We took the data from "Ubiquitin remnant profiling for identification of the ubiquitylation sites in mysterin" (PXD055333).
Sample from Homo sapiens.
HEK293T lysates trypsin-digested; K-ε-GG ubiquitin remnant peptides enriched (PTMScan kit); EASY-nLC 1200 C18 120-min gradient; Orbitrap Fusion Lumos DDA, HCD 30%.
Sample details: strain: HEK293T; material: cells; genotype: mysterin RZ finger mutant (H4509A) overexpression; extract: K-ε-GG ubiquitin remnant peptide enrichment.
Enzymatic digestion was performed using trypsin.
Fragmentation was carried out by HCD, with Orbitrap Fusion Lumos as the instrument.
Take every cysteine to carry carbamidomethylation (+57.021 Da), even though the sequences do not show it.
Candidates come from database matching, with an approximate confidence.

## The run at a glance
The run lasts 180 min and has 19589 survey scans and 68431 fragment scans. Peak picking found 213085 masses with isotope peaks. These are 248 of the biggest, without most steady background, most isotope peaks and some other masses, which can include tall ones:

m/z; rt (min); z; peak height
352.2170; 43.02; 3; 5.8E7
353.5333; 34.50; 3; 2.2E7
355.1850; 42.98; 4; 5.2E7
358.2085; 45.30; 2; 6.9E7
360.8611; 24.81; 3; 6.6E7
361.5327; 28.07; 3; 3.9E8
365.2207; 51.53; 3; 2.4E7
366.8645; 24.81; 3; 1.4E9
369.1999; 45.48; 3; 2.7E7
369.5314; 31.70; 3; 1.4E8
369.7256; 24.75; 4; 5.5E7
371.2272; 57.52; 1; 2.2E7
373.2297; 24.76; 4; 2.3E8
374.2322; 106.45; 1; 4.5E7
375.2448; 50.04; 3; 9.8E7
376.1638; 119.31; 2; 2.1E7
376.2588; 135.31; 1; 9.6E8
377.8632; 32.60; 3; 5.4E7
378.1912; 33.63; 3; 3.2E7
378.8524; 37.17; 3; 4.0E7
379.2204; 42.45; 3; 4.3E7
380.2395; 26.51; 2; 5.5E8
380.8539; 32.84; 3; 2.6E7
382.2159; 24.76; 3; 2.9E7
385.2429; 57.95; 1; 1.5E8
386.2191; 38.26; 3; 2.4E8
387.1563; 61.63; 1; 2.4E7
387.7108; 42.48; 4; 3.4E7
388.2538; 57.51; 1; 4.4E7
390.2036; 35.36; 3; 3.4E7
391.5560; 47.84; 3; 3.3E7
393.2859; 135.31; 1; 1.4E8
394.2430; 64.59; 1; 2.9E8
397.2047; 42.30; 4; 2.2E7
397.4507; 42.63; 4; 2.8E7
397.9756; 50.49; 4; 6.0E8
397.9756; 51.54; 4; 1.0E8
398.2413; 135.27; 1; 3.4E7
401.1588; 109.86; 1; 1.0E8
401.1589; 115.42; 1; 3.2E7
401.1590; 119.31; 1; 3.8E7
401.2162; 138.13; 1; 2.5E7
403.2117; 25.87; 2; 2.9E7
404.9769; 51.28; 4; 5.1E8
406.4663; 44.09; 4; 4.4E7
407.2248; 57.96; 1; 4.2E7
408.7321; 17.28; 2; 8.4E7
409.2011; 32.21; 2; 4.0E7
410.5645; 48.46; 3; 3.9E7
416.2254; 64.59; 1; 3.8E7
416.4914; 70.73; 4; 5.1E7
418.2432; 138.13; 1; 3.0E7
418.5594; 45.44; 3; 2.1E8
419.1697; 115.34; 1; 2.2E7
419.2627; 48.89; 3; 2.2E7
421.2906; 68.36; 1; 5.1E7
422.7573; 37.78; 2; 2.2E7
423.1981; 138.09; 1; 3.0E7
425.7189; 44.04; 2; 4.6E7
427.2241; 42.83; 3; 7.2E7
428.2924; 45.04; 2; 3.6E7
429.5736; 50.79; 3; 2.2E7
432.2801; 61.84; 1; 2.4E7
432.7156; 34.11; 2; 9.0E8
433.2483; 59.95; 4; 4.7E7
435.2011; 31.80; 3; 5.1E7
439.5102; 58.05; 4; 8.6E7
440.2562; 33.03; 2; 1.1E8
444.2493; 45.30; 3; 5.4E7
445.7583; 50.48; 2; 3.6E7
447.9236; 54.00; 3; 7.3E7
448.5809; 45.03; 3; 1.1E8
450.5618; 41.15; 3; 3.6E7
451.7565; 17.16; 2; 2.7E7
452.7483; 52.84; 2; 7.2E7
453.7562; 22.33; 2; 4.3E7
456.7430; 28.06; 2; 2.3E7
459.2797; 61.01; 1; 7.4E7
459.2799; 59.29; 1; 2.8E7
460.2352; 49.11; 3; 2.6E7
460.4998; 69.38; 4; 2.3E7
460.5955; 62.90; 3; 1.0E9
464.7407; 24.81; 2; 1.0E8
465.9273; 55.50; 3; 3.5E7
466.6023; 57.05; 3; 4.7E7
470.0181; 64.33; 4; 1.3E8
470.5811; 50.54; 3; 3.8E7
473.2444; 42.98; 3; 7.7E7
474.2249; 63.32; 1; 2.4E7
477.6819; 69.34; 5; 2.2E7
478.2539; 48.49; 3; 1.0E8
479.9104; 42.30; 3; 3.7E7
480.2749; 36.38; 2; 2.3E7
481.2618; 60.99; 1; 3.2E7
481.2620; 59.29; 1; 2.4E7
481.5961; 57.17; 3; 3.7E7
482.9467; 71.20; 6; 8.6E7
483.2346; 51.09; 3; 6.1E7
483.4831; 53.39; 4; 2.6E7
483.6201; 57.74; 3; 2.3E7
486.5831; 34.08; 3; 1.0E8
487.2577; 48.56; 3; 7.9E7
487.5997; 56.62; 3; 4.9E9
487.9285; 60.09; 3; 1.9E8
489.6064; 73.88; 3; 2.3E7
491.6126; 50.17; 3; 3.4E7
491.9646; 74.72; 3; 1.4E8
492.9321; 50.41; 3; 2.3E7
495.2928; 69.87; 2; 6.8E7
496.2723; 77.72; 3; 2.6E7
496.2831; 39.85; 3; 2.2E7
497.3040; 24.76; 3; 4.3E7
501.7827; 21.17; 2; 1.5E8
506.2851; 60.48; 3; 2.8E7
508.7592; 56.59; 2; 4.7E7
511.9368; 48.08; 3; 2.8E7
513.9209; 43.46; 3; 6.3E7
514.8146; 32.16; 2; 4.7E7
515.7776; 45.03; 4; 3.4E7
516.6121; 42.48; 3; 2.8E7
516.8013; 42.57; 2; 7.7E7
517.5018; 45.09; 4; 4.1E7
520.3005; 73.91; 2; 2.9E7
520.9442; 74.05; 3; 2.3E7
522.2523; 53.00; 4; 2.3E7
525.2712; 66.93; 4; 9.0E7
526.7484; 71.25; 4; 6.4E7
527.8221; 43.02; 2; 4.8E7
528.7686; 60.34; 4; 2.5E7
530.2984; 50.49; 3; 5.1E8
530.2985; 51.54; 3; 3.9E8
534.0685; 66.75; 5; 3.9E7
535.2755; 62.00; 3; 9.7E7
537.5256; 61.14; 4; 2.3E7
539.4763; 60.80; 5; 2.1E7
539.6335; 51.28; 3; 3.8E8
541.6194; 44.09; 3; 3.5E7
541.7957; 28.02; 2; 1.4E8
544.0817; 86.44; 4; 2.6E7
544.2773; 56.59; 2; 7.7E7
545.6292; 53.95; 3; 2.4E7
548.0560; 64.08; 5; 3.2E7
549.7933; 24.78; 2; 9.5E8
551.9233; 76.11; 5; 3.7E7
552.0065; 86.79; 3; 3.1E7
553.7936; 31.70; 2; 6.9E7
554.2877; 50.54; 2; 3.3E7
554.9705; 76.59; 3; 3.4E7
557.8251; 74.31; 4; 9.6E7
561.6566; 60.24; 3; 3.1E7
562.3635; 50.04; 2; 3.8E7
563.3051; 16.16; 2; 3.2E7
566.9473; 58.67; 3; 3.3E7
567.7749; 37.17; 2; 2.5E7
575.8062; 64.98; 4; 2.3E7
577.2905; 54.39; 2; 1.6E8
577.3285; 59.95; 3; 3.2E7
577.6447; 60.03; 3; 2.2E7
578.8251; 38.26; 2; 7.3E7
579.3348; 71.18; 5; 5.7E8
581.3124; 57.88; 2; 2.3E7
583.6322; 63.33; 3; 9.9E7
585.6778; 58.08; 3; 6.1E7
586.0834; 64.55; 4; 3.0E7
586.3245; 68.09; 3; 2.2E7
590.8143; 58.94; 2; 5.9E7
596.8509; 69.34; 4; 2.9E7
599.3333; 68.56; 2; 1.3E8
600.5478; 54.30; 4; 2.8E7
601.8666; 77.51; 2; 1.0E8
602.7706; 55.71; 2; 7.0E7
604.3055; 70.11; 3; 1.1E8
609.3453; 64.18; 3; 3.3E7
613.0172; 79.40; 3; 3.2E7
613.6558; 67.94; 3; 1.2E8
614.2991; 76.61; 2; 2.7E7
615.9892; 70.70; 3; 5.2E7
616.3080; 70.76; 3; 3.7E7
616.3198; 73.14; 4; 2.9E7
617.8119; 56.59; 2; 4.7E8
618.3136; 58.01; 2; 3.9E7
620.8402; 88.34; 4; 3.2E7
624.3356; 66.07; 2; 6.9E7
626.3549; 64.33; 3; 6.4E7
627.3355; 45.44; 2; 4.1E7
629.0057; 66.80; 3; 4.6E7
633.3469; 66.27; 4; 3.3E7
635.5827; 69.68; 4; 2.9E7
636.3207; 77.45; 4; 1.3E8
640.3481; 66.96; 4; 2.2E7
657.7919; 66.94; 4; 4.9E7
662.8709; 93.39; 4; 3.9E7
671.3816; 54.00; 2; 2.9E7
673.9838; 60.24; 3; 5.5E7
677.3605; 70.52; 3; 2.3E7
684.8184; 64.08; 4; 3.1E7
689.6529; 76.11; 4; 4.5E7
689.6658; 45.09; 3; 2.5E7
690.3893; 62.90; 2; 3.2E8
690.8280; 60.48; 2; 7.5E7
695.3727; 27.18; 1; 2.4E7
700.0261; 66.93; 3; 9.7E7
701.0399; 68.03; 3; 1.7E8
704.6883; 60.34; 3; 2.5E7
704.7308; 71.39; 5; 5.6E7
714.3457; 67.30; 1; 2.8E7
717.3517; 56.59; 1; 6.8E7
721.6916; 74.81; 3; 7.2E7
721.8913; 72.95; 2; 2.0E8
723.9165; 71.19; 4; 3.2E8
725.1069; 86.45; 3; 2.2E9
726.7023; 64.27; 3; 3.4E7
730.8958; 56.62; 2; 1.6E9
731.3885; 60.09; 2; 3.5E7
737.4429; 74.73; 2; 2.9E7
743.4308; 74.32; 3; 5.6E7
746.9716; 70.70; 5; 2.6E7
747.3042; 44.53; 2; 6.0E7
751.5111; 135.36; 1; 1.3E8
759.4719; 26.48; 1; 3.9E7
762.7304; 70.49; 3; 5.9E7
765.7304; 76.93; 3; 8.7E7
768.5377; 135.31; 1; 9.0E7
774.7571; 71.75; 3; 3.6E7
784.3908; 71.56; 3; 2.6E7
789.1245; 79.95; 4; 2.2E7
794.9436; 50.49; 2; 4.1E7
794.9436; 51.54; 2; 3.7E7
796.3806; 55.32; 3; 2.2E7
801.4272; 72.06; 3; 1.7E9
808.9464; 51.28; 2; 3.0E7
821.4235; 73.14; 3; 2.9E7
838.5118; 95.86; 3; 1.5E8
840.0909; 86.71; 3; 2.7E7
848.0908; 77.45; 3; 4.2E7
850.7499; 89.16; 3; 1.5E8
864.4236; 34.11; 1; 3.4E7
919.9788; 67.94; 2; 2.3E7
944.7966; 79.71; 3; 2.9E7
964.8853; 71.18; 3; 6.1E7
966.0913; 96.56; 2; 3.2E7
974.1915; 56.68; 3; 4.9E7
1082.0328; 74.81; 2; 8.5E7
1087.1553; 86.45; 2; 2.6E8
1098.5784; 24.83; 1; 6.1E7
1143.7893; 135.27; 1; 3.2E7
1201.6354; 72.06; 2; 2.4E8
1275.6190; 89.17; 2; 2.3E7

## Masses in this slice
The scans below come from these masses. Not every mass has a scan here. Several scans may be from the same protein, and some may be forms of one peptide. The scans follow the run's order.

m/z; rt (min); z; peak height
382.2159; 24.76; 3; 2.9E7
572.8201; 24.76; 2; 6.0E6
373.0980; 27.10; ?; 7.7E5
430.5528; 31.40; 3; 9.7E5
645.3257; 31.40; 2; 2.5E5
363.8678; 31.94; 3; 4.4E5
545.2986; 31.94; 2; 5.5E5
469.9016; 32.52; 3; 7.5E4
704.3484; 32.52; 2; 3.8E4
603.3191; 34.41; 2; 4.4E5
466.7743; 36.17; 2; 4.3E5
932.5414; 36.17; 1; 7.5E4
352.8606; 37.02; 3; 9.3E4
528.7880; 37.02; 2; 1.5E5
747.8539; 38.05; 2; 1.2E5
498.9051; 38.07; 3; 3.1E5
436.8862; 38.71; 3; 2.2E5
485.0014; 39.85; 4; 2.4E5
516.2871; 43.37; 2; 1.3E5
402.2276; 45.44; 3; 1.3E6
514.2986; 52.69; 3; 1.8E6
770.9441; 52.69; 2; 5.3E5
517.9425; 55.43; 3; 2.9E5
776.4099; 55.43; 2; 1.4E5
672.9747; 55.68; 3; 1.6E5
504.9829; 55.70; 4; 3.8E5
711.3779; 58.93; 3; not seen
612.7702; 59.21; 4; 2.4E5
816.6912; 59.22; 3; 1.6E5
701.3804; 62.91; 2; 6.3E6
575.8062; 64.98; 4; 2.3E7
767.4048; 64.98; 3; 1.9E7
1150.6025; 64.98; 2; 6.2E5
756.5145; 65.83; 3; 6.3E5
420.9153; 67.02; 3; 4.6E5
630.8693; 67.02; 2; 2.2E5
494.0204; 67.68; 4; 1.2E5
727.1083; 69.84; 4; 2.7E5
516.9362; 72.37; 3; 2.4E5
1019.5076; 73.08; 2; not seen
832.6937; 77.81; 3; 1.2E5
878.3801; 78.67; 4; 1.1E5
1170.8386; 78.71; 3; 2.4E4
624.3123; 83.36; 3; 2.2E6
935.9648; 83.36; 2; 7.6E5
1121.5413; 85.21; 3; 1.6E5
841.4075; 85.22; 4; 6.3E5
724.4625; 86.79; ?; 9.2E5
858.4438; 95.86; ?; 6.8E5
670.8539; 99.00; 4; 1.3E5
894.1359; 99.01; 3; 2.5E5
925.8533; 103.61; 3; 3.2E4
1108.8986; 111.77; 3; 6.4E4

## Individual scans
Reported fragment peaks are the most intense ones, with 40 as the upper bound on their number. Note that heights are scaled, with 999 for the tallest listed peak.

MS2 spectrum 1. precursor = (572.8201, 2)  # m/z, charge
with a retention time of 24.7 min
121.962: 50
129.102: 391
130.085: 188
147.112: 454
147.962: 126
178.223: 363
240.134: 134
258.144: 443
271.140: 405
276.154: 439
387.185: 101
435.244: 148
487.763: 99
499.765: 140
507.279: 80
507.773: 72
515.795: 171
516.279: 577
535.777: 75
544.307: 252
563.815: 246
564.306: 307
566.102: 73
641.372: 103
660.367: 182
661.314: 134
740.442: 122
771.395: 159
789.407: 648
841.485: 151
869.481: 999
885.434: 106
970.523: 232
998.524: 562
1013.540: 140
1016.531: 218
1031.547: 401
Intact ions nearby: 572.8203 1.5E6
Candidates, best first:
1. IK[+114.0429]ERVEEK (99%)
Ions assigned: 147.112 -> y1 | 276.154 -> y2 | 660.367 -> y5 | 789.407 -> y6 | 1031.547 -> y7 | 516.279 -> y7²⁺ | 641.372 -> b4 | 740.442 -> b5 | 869.481 -> b6 | 435.244 -> b6²⁺ | 998.524 -> b7 | 499.765 -> b7²⁺ | 129.102 -> y1-H2O | 130.085 -> y1-NH3 | 258.144 -> y2-H2O | 387.185 -> y3-H2O | 771.395 -> y6-H2O | 1013.540 -> y7-H2O | 841.485 -> a6 | 970.523 -> a7 | 563.815 -> precursor-H2O²⁺ | 564.306 -> precursor-NH3²⁺

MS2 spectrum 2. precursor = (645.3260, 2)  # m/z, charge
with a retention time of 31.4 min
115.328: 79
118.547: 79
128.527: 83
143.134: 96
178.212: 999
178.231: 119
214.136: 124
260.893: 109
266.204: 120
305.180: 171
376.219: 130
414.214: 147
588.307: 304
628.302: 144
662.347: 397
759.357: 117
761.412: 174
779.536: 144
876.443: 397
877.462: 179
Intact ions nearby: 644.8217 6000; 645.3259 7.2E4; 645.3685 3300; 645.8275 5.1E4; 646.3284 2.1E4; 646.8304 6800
Candidates, best first:
1. GGGK[+114.0429]DVSAQATGK (99%)
Ions assigned: 305.180 -> y3 | 376.219 -> y4 | 662.347 -> y7 | 761.412 -> y8 | 876.443 -> y9 | 588.307 -> y11²⁺ | 414.214 -> b4 | 628.302 -> b6

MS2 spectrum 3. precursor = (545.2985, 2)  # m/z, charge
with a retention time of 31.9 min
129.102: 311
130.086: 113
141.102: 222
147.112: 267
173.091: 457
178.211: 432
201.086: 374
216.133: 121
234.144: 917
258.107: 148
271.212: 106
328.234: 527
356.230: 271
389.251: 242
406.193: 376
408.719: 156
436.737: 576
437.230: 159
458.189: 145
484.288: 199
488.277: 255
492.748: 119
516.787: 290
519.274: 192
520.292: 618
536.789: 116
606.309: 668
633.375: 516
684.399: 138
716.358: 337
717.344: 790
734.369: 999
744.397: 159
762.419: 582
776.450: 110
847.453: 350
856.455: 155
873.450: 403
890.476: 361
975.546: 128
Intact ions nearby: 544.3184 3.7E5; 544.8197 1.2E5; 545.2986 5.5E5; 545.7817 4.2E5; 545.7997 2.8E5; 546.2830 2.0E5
Candidates, best first:
1. K[+114.0429]IQSLGDSK (99%)
Ions assigned: 147.112 -> y1 | 234.144 -> y2 | 406.193 -> y4 | 519.274 -> y5 | 606.309 -> y6 | 734.369 -> y7 | 847.453 -> y8 | 356.230 -> b2 | 484.288 -> b3 | 684.399 -> b5 | 856.455 -> b7 | 129.102 -> y1-H2O | 130.086 -> y1-NH3 | 216.133 -> y2-H2O | 716.358 -> y7-H2O | 717.344 -> y7-NH3 | 328.234 -> a2 | 536.789 -> precursor-NH3²⁺

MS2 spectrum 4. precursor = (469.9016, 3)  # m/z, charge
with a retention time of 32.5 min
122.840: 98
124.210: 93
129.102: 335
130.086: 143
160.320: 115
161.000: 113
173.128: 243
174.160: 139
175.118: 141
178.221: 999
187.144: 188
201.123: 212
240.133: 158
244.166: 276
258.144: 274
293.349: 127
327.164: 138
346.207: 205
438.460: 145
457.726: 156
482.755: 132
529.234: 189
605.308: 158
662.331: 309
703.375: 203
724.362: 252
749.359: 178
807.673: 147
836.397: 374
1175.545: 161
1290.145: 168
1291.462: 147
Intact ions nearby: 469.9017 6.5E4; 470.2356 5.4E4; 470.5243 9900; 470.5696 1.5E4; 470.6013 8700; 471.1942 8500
Candidates, best first:
1. LSEK[+114.0429]SSGQMAQK (99%)
Ions assigned: 346.207 -> y3 | 605.308 -> y5 | 662.331 -> y6 | 749.359 -> y7 | 836.397 -> y8 | 201.123 -> b2 | 129.102 -> y1-H2O | 130.086 -> y1-NH3 | 258.144 -> y2-NH3 | 173.128 -> a2

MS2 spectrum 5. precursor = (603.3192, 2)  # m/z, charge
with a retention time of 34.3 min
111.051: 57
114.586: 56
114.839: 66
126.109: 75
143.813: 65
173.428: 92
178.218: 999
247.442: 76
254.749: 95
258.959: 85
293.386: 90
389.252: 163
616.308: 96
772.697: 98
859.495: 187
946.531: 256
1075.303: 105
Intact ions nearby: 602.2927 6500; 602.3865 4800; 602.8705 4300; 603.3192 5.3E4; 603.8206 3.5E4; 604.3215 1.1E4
Candidates, best first:
1. GAMSTQQIK[+114.0429]K (70%)
2. GAMSTQQIKK[+114.0429] (20%)
These differ only in where the modification sits.
Ions assigned, assuming the first: 389.252 -> y2 | 859.495 -> y6 | 946.531 -> y7

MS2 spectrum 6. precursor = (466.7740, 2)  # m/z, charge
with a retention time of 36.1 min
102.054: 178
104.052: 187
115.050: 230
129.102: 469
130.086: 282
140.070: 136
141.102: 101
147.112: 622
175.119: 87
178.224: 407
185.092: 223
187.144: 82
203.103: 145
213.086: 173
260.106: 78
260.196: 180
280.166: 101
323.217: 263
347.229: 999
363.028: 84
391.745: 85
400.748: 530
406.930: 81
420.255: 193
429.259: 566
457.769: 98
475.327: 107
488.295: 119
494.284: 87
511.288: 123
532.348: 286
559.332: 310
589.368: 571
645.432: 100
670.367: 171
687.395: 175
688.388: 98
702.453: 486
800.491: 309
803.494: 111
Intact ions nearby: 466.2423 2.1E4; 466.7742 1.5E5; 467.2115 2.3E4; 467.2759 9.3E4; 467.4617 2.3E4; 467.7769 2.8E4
Candidates, best first:
1. ETLK[+114.0429]SLK (99%)
Ions assigned: 147.112 -> y1 | 260.196 -> y2 | 347.229 -> y3 | 589.368 -> y4 | 702.453 -> y5 | 803.494 -> y6 | 129.102 -> y1-H2O | 130.086 -> y1-NH3 | 213.086 -> b2-H2O | 102.054 -> a1 | 203.103 -> a2 | 457.769 -> precursor-H2O²⁺

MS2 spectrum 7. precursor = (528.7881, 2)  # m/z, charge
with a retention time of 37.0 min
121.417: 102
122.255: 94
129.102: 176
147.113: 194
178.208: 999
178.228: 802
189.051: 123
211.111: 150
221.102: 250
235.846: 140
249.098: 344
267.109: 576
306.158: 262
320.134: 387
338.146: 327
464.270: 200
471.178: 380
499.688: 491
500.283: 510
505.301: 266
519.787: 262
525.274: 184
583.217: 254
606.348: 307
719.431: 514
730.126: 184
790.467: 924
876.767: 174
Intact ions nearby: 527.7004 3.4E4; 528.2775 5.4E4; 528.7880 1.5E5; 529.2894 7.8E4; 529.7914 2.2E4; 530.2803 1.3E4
Candidates, best first:
1. EHALTSGTIK (99%)
Ions assigned: 147.113 -> y1 | 505.301 -> y5 | 606.348 -> y6 | 719.431 -> y7 | 790.467 -> y8 | 464.270 -> y9²⁺ | 267.109 -> b2 | 338.146 -> b3 | 129.102 -> y1-H2O | 249.098 -> b2-H2O | 320.134 -> b3-H2O | 519.787 -> precursor-H2O²⁺

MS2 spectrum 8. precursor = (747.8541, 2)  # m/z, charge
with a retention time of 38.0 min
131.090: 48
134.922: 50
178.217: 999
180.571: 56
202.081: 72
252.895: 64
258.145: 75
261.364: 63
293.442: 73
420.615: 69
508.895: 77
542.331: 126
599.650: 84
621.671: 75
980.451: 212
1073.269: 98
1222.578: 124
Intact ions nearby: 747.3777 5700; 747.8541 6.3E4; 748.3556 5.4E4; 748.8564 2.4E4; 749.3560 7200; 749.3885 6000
Candidates, best first:
1. NSAK[+114.0429]DCYPAVQK (90%)
Ions assigned: 542.331 -> y5 | 980.451 -> y8 | 1222.578 -> y9 | 202.081 -> b2 | 258.145 -> y2-NH3

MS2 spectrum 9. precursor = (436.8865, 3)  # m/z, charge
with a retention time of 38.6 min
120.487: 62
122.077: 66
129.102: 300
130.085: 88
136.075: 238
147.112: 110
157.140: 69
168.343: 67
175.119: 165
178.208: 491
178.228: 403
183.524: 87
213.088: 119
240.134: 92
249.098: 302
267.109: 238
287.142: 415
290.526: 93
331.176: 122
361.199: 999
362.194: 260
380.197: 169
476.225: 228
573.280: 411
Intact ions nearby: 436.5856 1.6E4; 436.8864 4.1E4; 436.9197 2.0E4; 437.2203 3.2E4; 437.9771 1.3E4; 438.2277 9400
Candidates, best first:
1. EHIK[+114.0429]NPDWR (99%)
Ions assigned: 175.119 -> y1 | 361.199 -> y2 | 476.225 -> y3 | 573.280 -> y4 | 287.142 -> y4²⁺ | 267.109 -> b2 | 380.197 -> b3 | 249.098 -> b2-H2O | 213.088 -> int PD

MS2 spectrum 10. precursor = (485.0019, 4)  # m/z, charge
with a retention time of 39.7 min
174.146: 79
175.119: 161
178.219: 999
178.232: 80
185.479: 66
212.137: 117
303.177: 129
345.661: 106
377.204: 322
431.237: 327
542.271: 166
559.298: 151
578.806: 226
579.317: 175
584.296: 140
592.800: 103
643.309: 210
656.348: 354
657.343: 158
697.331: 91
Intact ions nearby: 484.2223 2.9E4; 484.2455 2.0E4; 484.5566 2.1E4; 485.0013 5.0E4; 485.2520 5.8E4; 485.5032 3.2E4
Candidates, best first:
1. ERVEEK[+114.0429]EGIPPQQQR (99%)
Ions assigned: 175.119 -> y1 | 303.177 -> y2 | 431.237 -> y3 | 559.298 -> y4 | 656.348 -> y5 | 377.204 -> y6²⁺ | 643.309 -> b5 | 592.800 -> b9²⁺ | 542.271 -> y4-NH3 | 584.296 -> b9-NH3²⁺

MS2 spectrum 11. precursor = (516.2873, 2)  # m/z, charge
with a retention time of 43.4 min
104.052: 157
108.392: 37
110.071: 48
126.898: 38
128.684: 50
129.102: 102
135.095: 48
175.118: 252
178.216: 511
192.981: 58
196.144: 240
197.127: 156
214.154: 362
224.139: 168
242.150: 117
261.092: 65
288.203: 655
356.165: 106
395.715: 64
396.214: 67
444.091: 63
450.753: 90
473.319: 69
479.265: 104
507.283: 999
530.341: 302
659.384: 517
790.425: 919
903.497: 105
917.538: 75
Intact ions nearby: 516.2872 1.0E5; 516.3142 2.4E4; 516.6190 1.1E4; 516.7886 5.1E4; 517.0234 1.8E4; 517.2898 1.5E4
Candidates, best first:
1. QLMEK[+114.0429]LR (99%)
Ions assigned: 175.118 -> y1 | 288.203 -> y2 | 530.341 -> y3 | 659.384 -> y4 | 790.425 -> y5 | 395.715 -> y5²⁺ | 903.497 -> y6 | 242.150 -> b2 | 224.139 -> b2-H2O | 356.165 -> b3-NH3 | 214.154 -> a2 | 507.283 -> precursor-H2O²⁺ | 261.092 -> int ME | 104.052 -> imm. M

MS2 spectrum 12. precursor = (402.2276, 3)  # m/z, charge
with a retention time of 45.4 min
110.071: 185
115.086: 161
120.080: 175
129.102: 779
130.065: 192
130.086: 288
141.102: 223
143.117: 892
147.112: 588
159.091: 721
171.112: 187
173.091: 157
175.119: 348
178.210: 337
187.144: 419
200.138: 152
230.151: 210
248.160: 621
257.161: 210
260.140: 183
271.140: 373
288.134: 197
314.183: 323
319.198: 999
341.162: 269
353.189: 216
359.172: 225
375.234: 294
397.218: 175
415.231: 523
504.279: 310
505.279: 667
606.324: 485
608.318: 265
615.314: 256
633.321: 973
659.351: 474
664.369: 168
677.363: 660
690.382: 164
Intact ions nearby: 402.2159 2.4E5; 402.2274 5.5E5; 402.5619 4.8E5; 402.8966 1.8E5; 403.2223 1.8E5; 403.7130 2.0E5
Candidates, best first:
1. AK[+114.0429]TLATWATK (99%)
Ions assigned: 147.112 -> y1 | 248.160 -> y2 | 319.198 -> y3 | 505.279 -> y4 | 606.324 -> y5 | 677.363 -> y6 | 314.183 -> b2 | 415.231 -> b3 | 129.102 -> y1-H2O | 130.086 -> y1-NH3 | 230.151 -> y2-H2O | 659.351 -> y6-H2O | 397.218 -> b3-H2O | 173.091 -> int AT | 260.140 -> int TW-CO | 288.134 -> int TW | 341.162 -> int ATW-H2O | 359.172 -> int ATW | 159.091 -> imm. W

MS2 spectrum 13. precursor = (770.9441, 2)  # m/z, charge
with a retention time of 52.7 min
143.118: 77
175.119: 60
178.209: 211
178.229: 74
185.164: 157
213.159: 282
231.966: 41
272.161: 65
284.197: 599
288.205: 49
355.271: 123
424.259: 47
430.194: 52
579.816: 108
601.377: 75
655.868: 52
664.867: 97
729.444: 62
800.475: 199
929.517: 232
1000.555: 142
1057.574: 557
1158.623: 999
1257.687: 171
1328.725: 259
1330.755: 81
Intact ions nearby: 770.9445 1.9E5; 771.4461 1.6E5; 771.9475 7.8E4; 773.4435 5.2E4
Candidates, best first:
1. IVAVTGAEAQK[+114.0429]ALR (99%)
Ions assigned: 175.119 -> y1 | 288.205 -> y2 | 601.377 -> y4 | 729.444 -> y5 | 800.475 -> y6 | 929.517 -> y7 | 1000.555 -> y8 | 1057.574 -> y9 | 1158.623 -> y10 | 579.816 -> y10²⁺ | 1257.687 -> y11 | 1328.725 -> y12 | 664.867 -> y12²⁺ | 213.159 -> b2 | 284.197 -> b3 | 655.868 -> y12-H2O²⁺ | 185.164 -> a2 | 272.161 -> int AVT

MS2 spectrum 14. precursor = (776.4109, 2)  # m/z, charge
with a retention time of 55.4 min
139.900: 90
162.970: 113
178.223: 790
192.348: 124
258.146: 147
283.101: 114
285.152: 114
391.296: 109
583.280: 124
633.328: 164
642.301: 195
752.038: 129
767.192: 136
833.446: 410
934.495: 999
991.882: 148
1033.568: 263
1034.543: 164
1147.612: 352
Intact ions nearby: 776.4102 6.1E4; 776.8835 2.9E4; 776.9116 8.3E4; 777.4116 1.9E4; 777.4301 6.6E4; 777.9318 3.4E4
Candidates, best first:
1. GVTFNVTTVDTK[+114.0429]R (99%)
Ions assigned: 633.328 -> y4 | 833.446 -> y6 | 934.495 -> y7 | 1033.568 -> y8 | 1147.612 -> y9 | 258.146 -> b3

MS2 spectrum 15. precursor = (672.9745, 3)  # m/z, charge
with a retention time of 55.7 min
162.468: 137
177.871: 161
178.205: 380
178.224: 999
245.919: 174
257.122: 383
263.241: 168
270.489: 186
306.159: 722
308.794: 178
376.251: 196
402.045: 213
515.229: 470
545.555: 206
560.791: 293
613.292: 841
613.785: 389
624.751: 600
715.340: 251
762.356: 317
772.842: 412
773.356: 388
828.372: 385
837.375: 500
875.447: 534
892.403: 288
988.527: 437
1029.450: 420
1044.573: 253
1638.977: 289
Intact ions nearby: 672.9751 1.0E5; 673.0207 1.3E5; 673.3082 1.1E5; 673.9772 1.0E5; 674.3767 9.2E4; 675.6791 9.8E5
Candidates, best first:
1. ETLEDGFPVHDGK[+114.0429]GDMR (90%)
Ions assigned: 306.159 -> y2 | 892.403 -> y7 | 1029.450 -> y8 | 515.229 -> y8²⁺ | 613.292 -> y10²⁺ | 715.340 -> y12²⁺ | 772.842 -> y13²⁺ | 837.375 -> y14²⁺ | 828.372 -> y14-H2O²⁺

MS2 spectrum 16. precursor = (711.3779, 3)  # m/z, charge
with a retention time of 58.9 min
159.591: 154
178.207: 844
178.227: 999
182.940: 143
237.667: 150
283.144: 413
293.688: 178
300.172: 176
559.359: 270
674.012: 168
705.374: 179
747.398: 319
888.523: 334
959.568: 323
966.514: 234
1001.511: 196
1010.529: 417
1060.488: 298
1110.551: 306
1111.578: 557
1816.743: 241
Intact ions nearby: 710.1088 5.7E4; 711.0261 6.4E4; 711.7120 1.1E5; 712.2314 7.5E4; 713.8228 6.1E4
Candidates, best first:
1. LSSEQEKEEIASK[+114.0429]SALLR (90%)
Ions assigned: 559.359 -> y5 | 888.523 -> y7 | 959.568 -> y8 | 966.514 -> y16²⁺ | 1060.488 -> b9 | 1001.511 -> y17-NH3²⁺ | 705.374 -> precursor-H2O³⁺

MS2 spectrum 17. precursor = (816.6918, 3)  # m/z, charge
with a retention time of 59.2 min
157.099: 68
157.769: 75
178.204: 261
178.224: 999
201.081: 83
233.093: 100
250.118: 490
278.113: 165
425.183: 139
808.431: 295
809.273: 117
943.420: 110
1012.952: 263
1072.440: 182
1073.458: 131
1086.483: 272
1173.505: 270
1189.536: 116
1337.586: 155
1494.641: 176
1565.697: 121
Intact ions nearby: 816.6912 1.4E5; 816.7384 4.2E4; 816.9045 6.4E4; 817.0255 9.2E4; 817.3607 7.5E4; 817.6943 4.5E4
Candidates, best first:
1. NYFTDK[+114.0429]AASYTEEDENHTAK (90%)
Ions assigned: 943.420 -> y8 | 1072.440 -> y9 | 1173.505 -> y10 | 1494.641 -> y13 | 1565.697 -> y14 | 278.113 -> b2 | 425.183 -> b3 | 250.118 -> a2

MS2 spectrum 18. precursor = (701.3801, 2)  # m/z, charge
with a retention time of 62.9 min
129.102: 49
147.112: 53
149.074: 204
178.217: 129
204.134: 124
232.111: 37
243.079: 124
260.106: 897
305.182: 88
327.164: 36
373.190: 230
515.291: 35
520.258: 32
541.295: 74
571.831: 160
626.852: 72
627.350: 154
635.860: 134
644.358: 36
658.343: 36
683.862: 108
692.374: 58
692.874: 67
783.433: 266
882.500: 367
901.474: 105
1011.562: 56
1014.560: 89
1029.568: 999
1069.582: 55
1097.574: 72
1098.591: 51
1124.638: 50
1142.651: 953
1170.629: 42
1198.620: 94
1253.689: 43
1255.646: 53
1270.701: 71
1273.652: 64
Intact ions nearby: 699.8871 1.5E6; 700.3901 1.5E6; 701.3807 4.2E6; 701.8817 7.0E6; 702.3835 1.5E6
Candidates, best first:
1. VCLGQK[+114.0429]IDINK (50%)
Ions assigned: 147.112 -> y1 | 1029.568 -> y8 | 515.291 -> y8²⁺ | 1142.651 -> y9 | 571.831 -> y9²⁺ | 260.106 -> b2 | 373.190 -> b3 | 1255.646 -> b10 | 129.102 -> y1-H2O | 1011.562 -> y8-H2O | 1124.638 -> y9-H2O | 232.111 -> a2 | 692.374 -> precursor-H2O²⁺ | 692.874 -> precursor-H2O²⁺ 13C

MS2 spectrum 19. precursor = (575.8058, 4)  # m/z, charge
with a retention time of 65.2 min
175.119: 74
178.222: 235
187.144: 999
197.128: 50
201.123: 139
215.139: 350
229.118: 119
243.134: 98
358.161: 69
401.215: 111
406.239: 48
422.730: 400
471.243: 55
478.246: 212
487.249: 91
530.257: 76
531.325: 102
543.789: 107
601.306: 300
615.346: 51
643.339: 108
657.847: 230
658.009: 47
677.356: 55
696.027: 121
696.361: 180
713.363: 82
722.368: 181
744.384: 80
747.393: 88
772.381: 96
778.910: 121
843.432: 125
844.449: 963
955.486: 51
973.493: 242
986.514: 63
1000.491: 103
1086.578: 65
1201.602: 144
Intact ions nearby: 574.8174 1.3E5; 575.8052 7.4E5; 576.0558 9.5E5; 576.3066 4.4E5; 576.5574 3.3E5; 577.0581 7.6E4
Candidates, best first:
1. TLTGK[+114.0429]EIEIDIEPTDKVER (99%)
Ions assigned: 175.119 -> y1 | 531.325 -> y4 | 747.393 -> y6 | 844.449 -> y7 | 422.730 -> y7²⁺ | 973.493 -> y8 | 487.249 -> y8²⁺ | 1086.578 -> y9 | 543.789 -> y9²⁺ | 1201.602 -> y10 | 601.306 -> y10²⁺ | 657.847 -> y11²⁺ | 722.368 -> y12²⁺ | 778.910 -> y13²⁺ | 843.432 -> y14²⁺ | 643.339 -> y15³⁺ | 696.027 -> y17³⁺ | 215.139 -> b2 | 615.346 -> b5 | 744.384 -> b6 | 986.514 -> b8 | 955.486 -> y8-H2O | 478.246 -> y8-H2O²⁺ | 713.363 -> y12-H2O²⁺ | 197.128 -> b2-H2O | 187.144 -> a2 | 201.123 -> int ID-CO | 229.118 -> int ID | 243.134 -> int EI | 358.161 -> int EID | 401.215 -> int TGK[+114.0429] | 471.243 -> int IEID | 530.257 -> int TGK[+114.0429]E | 696.361 -> y17³⁺ 13C

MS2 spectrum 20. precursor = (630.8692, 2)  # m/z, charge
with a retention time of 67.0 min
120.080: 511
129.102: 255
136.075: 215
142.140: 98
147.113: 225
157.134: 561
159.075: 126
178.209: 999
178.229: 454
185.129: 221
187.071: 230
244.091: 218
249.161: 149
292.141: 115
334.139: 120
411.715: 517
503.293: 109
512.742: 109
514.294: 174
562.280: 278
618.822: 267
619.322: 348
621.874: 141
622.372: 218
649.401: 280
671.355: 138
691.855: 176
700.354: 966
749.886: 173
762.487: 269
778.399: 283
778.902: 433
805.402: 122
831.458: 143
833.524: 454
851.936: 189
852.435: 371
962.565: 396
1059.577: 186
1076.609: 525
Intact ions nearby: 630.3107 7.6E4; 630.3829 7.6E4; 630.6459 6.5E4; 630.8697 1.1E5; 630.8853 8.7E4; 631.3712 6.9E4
Candidates, best first:
1. ALNEALK[+114.0429]LFK (99%)
Ions assigned: 147.113 -> y1 | 649.401 -> y4 | 762.487 -> y5 | 833.524 -> y6 | 962.565 -> y7 | 1076.609 -> y8 | 185.129 -> b2 | 129.102 -> y1-H2O | 1059.577 -> y8-NH3 | 157.134 -> a2 | 503.293 -> int K[+114.0429]LF | 120.080 -> imm. F

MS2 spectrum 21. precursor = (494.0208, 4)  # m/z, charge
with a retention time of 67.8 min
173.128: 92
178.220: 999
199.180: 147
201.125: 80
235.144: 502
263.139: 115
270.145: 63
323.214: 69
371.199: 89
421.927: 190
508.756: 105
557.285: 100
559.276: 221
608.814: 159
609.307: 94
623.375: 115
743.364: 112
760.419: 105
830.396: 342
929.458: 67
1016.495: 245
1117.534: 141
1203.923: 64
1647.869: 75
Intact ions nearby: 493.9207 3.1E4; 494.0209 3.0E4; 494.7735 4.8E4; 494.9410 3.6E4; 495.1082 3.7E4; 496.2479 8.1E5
Candidates, best first: unidentified
Several fragments fit a peptide of similar m/z: YVVTSVSWWSHK, 3+, precursor 493.59. Ions: 263.139 -> b2 | 557.285 -> y4 | 743.364 -> y5 | 830.396 -> y6 | 929.458 -> y7 | 1016.495 -> y8

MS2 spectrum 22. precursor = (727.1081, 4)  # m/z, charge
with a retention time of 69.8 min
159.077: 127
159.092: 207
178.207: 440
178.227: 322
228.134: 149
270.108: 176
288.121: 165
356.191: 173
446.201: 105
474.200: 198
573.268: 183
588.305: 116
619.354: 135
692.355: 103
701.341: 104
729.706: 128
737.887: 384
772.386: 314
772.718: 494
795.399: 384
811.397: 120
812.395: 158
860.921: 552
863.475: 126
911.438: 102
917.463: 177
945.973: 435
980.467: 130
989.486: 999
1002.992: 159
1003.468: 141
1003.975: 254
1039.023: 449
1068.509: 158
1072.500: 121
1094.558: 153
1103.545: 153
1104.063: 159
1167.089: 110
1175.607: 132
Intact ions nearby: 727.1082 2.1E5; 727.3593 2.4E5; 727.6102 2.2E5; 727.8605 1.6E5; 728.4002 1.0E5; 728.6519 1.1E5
Candidates, best first:
1. ASEWVQQVSGLMDGK[+114.0429]GGGKDVSAQATGK (80%)
Ions assigned: 1175.607 -> y13 | 588.305 -> y13²⁺ | 737.887 -> y15²⁺ | 795.399 -> y16²⁺ | 860.921 -> y17²⁺ | 917.463 -> y18²⁺ | 945.973 -> y19²⁺ | 989.486 -> y20²⁺ | 1039.023 -> y21²⁺ | 1167.089 -> y23²⁺ | 159.077 -> b2 | 288.121 -> b3 | 474.200 -> b4 | 573.268 -> b5 | 1072.500 -> b10 | 270.108 -> b3-H2O | 446.201 -> a4 | 228.134 -> int VQ | 356.191 -> int VQQ | 159.092 -> imm. W

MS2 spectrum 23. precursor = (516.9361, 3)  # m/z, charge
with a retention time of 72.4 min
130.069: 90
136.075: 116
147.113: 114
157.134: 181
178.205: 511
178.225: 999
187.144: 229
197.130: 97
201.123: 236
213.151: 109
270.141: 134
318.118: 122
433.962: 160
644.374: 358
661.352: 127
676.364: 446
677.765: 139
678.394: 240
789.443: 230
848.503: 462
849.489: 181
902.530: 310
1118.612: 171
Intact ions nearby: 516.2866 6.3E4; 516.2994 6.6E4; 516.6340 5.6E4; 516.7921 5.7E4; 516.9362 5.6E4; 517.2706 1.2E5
Candidates, best first:
1. MADLSELLK[+114.0429]EGTK (95%)
Ions assigned: 147.113 -> y1 | 676.364 -> y5 | 789.443 -> y6 | 902.530 -> y7 | 1118.612 -> y9 | 318.118 -> b3

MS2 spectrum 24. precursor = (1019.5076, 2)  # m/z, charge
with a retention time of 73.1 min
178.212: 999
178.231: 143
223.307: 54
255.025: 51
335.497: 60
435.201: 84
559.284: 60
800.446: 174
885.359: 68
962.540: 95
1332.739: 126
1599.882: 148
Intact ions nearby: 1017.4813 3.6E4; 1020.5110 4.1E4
Candidates, best first:
1. DCYPAVQK[+114.0429]TTLVIMER (90%)
Ions assigned: 435.201 -> y3 | 962.540 -> y8 | 1332.739 -> y10 | 1599.882 -> y13 | 800.446 -> y13²⁺

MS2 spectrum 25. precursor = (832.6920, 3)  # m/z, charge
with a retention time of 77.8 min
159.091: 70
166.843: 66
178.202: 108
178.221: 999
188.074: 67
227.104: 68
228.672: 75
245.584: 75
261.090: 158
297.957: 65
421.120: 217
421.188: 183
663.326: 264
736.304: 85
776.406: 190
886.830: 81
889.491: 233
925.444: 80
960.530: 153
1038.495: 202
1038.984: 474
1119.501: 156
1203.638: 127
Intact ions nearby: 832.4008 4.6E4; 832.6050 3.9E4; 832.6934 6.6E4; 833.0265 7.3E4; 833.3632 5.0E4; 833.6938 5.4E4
Candidates, best first:
1. MECPEIDCEEGWALLK[+114.0429]CGGK (90%)
Ions assigned: 421.188 -> y4 | 663.326 -> y5 | 776.406 -> y6 | 889.491 -> y7 | 960.530 -> y8 | 1203.638 -> y10 | 925.444 -> y15²⁺ | 1038.495 -> y17²⁺ | 261.090 -> b2 | 421.120 -> b3 | 227.104 -> int PE | 159.091 -> imm. W

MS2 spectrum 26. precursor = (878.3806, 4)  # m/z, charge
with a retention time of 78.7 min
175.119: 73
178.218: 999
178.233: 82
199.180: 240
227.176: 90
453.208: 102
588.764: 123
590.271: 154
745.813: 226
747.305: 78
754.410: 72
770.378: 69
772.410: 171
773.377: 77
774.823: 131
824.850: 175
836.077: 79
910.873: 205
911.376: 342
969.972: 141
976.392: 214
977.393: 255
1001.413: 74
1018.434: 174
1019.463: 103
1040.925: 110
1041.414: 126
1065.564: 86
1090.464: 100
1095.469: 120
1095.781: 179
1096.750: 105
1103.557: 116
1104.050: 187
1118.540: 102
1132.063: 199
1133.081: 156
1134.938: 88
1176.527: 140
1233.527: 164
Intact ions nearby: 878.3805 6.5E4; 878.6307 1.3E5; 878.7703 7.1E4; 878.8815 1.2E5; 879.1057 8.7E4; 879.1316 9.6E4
Candidates, best first:
1. ILPGNMK[+114.0429]DNFWEMGDTGPCGPCSEIHYDR (90%)
Ions assigned: 175.119 -> y1 | 453.208 -> y3 | 590.271 -> y4 | 1176.527 -> y9 | 588.764 -> y9²⁺ | 1233.527 -> y10 | 745.813 -> y12²⁺ | 824.850 -> y14²⁺ | 910.873 -> y16²⁺ | 976.392 -> y17²⁺ | 1040.925 -> y18²⁺ | 1095.469 -> y27³⁺ | 227.176 -> b2 | 199.180 -> a2 | 911.376 -> y16²⁺ 13C

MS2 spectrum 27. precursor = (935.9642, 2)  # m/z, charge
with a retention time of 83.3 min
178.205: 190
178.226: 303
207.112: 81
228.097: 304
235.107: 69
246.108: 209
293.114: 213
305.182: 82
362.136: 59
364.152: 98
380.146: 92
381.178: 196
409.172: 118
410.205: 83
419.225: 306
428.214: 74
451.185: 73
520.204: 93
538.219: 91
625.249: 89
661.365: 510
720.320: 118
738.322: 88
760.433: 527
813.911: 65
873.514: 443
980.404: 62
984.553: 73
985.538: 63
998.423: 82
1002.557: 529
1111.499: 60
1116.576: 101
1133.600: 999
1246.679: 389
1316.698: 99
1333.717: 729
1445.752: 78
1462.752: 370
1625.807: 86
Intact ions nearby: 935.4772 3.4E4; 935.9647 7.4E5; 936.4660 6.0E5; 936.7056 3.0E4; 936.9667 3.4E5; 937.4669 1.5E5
Candidates, best first:
1. SSAYESLMEIVK[+114.0429]NSAK (99%)
Ions assigned: 305.182 -> y3 | 419.225 -> y4 | 661.365 -> y5 | 760.433 -> y6 | 873.514 -> y7 | 1002.557 -> y8 | 1133.600 -> y9 | 1246.679 -> y10 | 1333.717 -> y11 | 1462.752 -> y12 | 1625.807 -> y13 | 246.108 -> b3 | 409.172 -> b4 | 538.219 -> b5 | 625.249 -> b6 | 738.322 -> b7 | 998.423 -> b9 | 1111.499 -> b10 | 984.553 -> y8-H2O | 985.538 -> y8-NH3 | 1116.576 -> y9-NH3 | 1316.698 -> y11-NH3 | 1445.752 -> y12-NH3 | 228.097 -> b3-H2O | 520.204 -> b5-H2O | 720.320 -> b7-H2O | 980.404 -> b9-H2O | 381.178 -> a4 | 207.112 -> int AY-CO | 235.107 -> int AY | 293.114 -> int YE | 362.136 -> int YES-H2O | 364.152 -> int AYE | 380.146 -> int YES | 451.185 -> int SAYE

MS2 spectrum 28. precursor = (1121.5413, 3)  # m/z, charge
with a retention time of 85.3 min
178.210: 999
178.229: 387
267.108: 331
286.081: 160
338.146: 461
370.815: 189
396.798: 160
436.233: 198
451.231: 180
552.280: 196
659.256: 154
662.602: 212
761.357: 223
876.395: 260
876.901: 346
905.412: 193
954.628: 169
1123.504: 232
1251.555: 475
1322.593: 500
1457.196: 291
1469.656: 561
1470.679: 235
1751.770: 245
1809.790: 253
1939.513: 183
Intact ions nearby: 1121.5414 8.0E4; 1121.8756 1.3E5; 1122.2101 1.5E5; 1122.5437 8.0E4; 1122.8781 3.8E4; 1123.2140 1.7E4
Candidates, best first:
1. EHALTSGTIK[+114.0429]AMLSGPGQFAENETNEVNFR (90%)
Ions assigned: 436.233 -> y3 | 1251.555 -> y10 | 1322.593 -> y11 | 1469.656 -> y12 | 1751.770 -> y15 | 876.395 -> y15²⁺ | 267.108 -> b2 | 338.146 -> b3 | 451.231 -> b4 | 552.280 -> b5 | 761.357 -> y6-NH3 | 876.901 -> y15²⁺ 13C

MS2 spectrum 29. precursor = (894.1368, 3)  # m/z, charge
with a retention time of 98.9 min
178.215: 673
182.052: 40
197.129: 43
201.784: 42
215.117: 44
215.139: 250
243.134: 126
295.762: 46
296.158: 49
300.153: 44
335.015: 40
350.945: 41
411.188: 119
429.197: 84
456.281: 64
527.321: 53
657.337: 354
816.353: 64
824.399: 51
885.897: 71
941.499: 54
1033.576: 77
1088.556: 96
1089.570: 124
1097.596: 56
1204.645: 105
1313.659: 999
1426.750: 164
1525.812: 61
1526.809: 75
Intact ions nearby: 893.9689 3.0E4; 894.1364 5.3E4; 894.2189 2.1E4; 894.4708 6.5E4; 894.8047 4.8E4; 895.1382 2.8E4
Candidates, best first:
1. EIADLGEALATAVIPQWQK[+114.0429]DELR (90%)
Ions assigned: 1088.556 -> y7 | 1313.659 -> y9 | 657.337 -> y9²⁺ | 1426.750 -> y10 | 1525.812 -> y11 | 941.499 -> y15²⁺ | 243.134 -> b2 | 429.197 -> b4 | 296.158 -> b3-H2O | 411.188 -> b4-H2O | 215.139 -> a2 | 300.153 -> int IAD | 1526.809 -> y11 13C

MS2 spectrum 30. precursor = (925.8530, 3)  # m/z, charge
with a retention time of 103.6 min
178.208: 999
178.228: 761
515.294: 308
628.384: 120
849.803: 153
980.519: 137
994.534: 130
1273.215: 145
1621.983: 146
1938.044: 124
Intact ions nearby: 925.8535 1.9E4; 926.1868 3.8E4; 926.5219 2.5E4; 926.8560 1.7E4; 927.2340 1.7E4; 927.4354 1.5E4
Candidates, best first:
1. MVPGINDSNILPLVLK[+114.0429]ESLIPSVGR (60%)
Ions assigned: 515.294 -> y5 | 628.384 -> y6 | 1621.983 -> y14 | 1273.215 -> y23²⁺

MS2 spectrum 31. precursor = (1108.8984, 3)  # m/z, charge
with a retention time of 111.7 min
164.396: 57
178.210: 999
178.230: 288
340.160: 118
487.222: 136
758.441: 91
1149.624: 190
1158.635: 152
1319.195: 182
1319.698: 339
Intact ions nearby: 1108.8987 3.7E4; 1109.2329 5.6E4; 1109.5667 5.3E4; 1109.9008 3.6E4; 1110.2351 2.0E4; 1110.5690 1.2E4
Candidates, best first:
1. [-17.0265]-QFIDSNPNQPLVILEMESGASAK[+114.0429]ALNEALK (60%)
Ions assigned: 758.441 -> y7 | 1158.635 -> y10 | 1149.624 -> y21²⁺ | 1319.195 -> y24²⁺ | 487.222 -> b4 | 340.160 -> int PNQ | 1319.698 -> y24²⁺ 13C

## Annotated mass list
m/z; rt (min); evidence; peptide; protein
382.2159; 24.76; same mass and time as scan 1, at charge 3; IK[+114.0429]ERVEEK; NEDD8
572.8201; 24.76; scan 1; IK[+114.0429]ERVEEK; NEDD8
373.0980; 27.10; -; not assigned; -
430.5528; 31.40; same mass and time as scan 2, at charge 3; GGGK[+114.0429]DVSAQATGK; AARS1
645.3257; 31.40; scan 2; GGGK[+114.0429]DVSAQATGK; AARS1
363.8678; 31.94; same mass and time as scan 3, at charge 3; K[+114.0429]IQSLGDSK; AARS1
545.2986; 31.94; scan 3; K[+114.0429]IQSLGDSK; AARS1
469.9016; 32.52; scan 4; LSEK[+114.0429]SSGQMAQK; KIF20B
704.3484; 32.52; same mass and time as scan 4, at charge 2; LSEK[+114.0429]SSGQMAQK; KIF20B
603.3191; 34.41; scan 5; GAMSTQQIK[+114.0429]K (site uncertain); AARS1
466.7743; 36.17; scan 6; ETLK[+114.0429]SLK; AARS1
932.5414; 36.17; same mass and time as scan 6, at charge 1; ETLK[+114.0429]SLK; AARS1
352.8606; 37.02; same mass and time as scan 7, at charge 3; EHALTSGTIK; ELOC
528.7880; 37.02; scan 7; EHALTSGTIK; ELOC
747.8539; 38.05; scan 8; NSAK[+114.0429]DCYPAVQK; KPNB1
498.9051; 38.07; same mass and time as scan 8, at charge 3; NSAK[+114.0429]DCYPAVQK; KPNB1
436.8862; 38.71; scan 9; EHIK[+114.0429]NPDWR; KPNB1
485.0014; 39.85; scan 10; ERVEEK[+114.0429]EGIPPQQQR; NEDD8
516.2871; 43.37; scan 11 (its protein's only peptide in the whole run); QLMEK[+114.0429]LR; BEX1 (or a close relative) (rests on one peptide)
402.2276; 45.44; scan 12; AK[+114.0429]TLATWATK; KPNB1
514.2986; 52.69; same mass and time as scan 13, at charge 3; IVAVTGAEAQK[+114.0429]ALR; AARS1
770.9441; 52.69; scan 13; IVAVTGAEAQK[+114.0429]ALR; AARS1
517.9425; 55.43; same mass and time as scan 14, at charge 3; GVTFNVTTVDTK[+114.0429]R; CLIC1
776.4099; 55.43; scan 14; GVTFNVTTVDTK[+114.0429]R; CLIC1
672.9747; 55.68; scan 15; ETLEDGFPVHDGK[+114.0429]GDMR; HMOX2
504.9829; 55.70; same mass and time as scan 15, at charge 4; ETLEDGFPVHDGK[+114.0429]GDMR; HMOX2
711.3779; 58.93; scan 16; LSSEQEKEEIASK[+114.0429]SALLR; KIF20B
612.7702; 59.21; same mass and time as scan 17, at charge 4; NYFTDK[+114.0429]AASYTEEDENHTAK; DSG2
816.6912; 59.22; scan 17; NYFTDK[+114.0429]AASYTEEDENHTAK; DSG2
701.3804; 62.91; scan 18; VCLGQK[+114.0429]IDINK (only a guess); DSG2, if the peptide is right
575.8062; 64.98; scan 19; TLTGK[+114.0429]EIEIDIEPTDKVER; NEDD8
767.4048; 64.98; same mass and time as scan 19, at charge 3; TLTGK[+114.0429]EIEIDIEPTDKVER; NEDD8
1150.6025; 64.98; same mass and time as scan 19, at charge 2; TLTGK[+114.0429]EIEIDIEPTDKVER; NEDD8
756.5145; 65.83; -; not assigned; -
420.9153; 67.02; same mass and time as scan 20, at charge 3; ALNEALK[+114.0429]LFK; AARS1
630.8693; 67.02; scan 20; ALNEALK[+114.0429]LFK; AARS1
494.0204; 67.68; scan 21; not assigned; -
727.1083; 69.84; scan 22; ASEWVQQVSGLMDGK[+114.0429]GGGKDVSAQATGK (uncertain); AARS1, if the peptide is right
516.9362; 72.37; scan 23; MADLSELLK[+114.0429]EGTK; HMOX2
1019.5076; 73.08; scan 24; DCYPAVQK[+114.0429]TTLVIMER; KPNB1
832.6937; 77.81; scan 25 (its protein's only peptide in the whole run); MECPEIDCEEGWALLK[+114.0429]CGGK; IFIT1 (rests on one peptide)
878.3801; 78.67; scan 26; ILPGNMK[+114.0429]DNFWEMGDTGPCGPCSEIHYDR; AARS1
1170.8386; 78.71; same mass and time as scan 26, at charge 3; ILPGNMK[+114.0429]DNFWEMGDTGPCGPCSEIHYDR; AARS1
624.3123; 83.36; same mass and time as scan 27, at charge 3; SSAYESLMEIVK[+114.0429]NSAK; KPNB1
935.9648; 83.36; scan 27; SSAYESLMEIVK[+114.0429]NSAK; KPNB1
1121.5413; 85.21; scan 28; EHALTSGTIK[+114.0429]AMLSGPGQFAENETNEVNFR; ELOC
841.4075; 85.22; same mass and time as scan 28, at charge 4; EHALTSGTIK[+114.0429]AMLSGPGQFAENETNEVNFR; ELOC
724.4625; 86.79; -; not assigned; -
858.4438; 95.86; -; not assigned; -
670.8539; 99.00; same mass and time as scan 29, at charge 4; EIADLGEALATAVIPQWQK[+114.0429]DELR; AARS1
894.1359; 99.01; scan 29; EIADLGEALATAVIPQWQK[+114.0429]DELR; AARS1
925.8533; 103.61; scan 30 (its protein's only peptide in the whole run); MVPGINDSNILPLVLK[+114.0429]ESLIPSVGR (uncertain); C5orf34, if the peptide is right (rests on one peptide)
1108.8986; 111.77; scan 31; [-17.0265]-QFIDSNPNQPLVILEMESGASAK[+114.0429]ALNEALK (uncertain); AARS1, if the peptide is right

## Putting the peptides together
- Scans 1, 10 and 19: 3 peptides of Ubiquitin-like protein NEDD8 (NEDD8, Q15843). These scans cover residues 7-42 of its 81 residues.
- Scans 2, 3, 5, 6, 13, 20, 26 and 29: 8 peptides of Alanine--tRNA ligase, cytoplasmic (AARS1, P49588). These scans cover residues 166-194, 396-404, 642-651, 752-765, 794-823, 870-879 and 931-943 of its 968 residues. Scans 22 and 31 may belong here too.
- Scans 4 and 16: 2 peptides of Kinesin-like protein KIF20B (KIF20B, Q96Q89). These scans cover residues 101-112 and 204-221 of its 1820 residues.
- Scans 7 and 28: 2 peptides of Elongin-C (ELOC, Q15369). These scans cover residues 34-63 of its 112 residues.
- Scans 8, 9, 12, 24 and 27: 5 peptides of Importin subunit beta-1 (KPNB1, Q14974). These scans cover residues 373-381, 526-557 and 858-867 of its 876 residues.
- Scans 15 and 23: 2 peptides of Heme oxygenase 2 (HMOX2, P30519). These scans cover residues 30-42 and 247-263 of its 316 residues.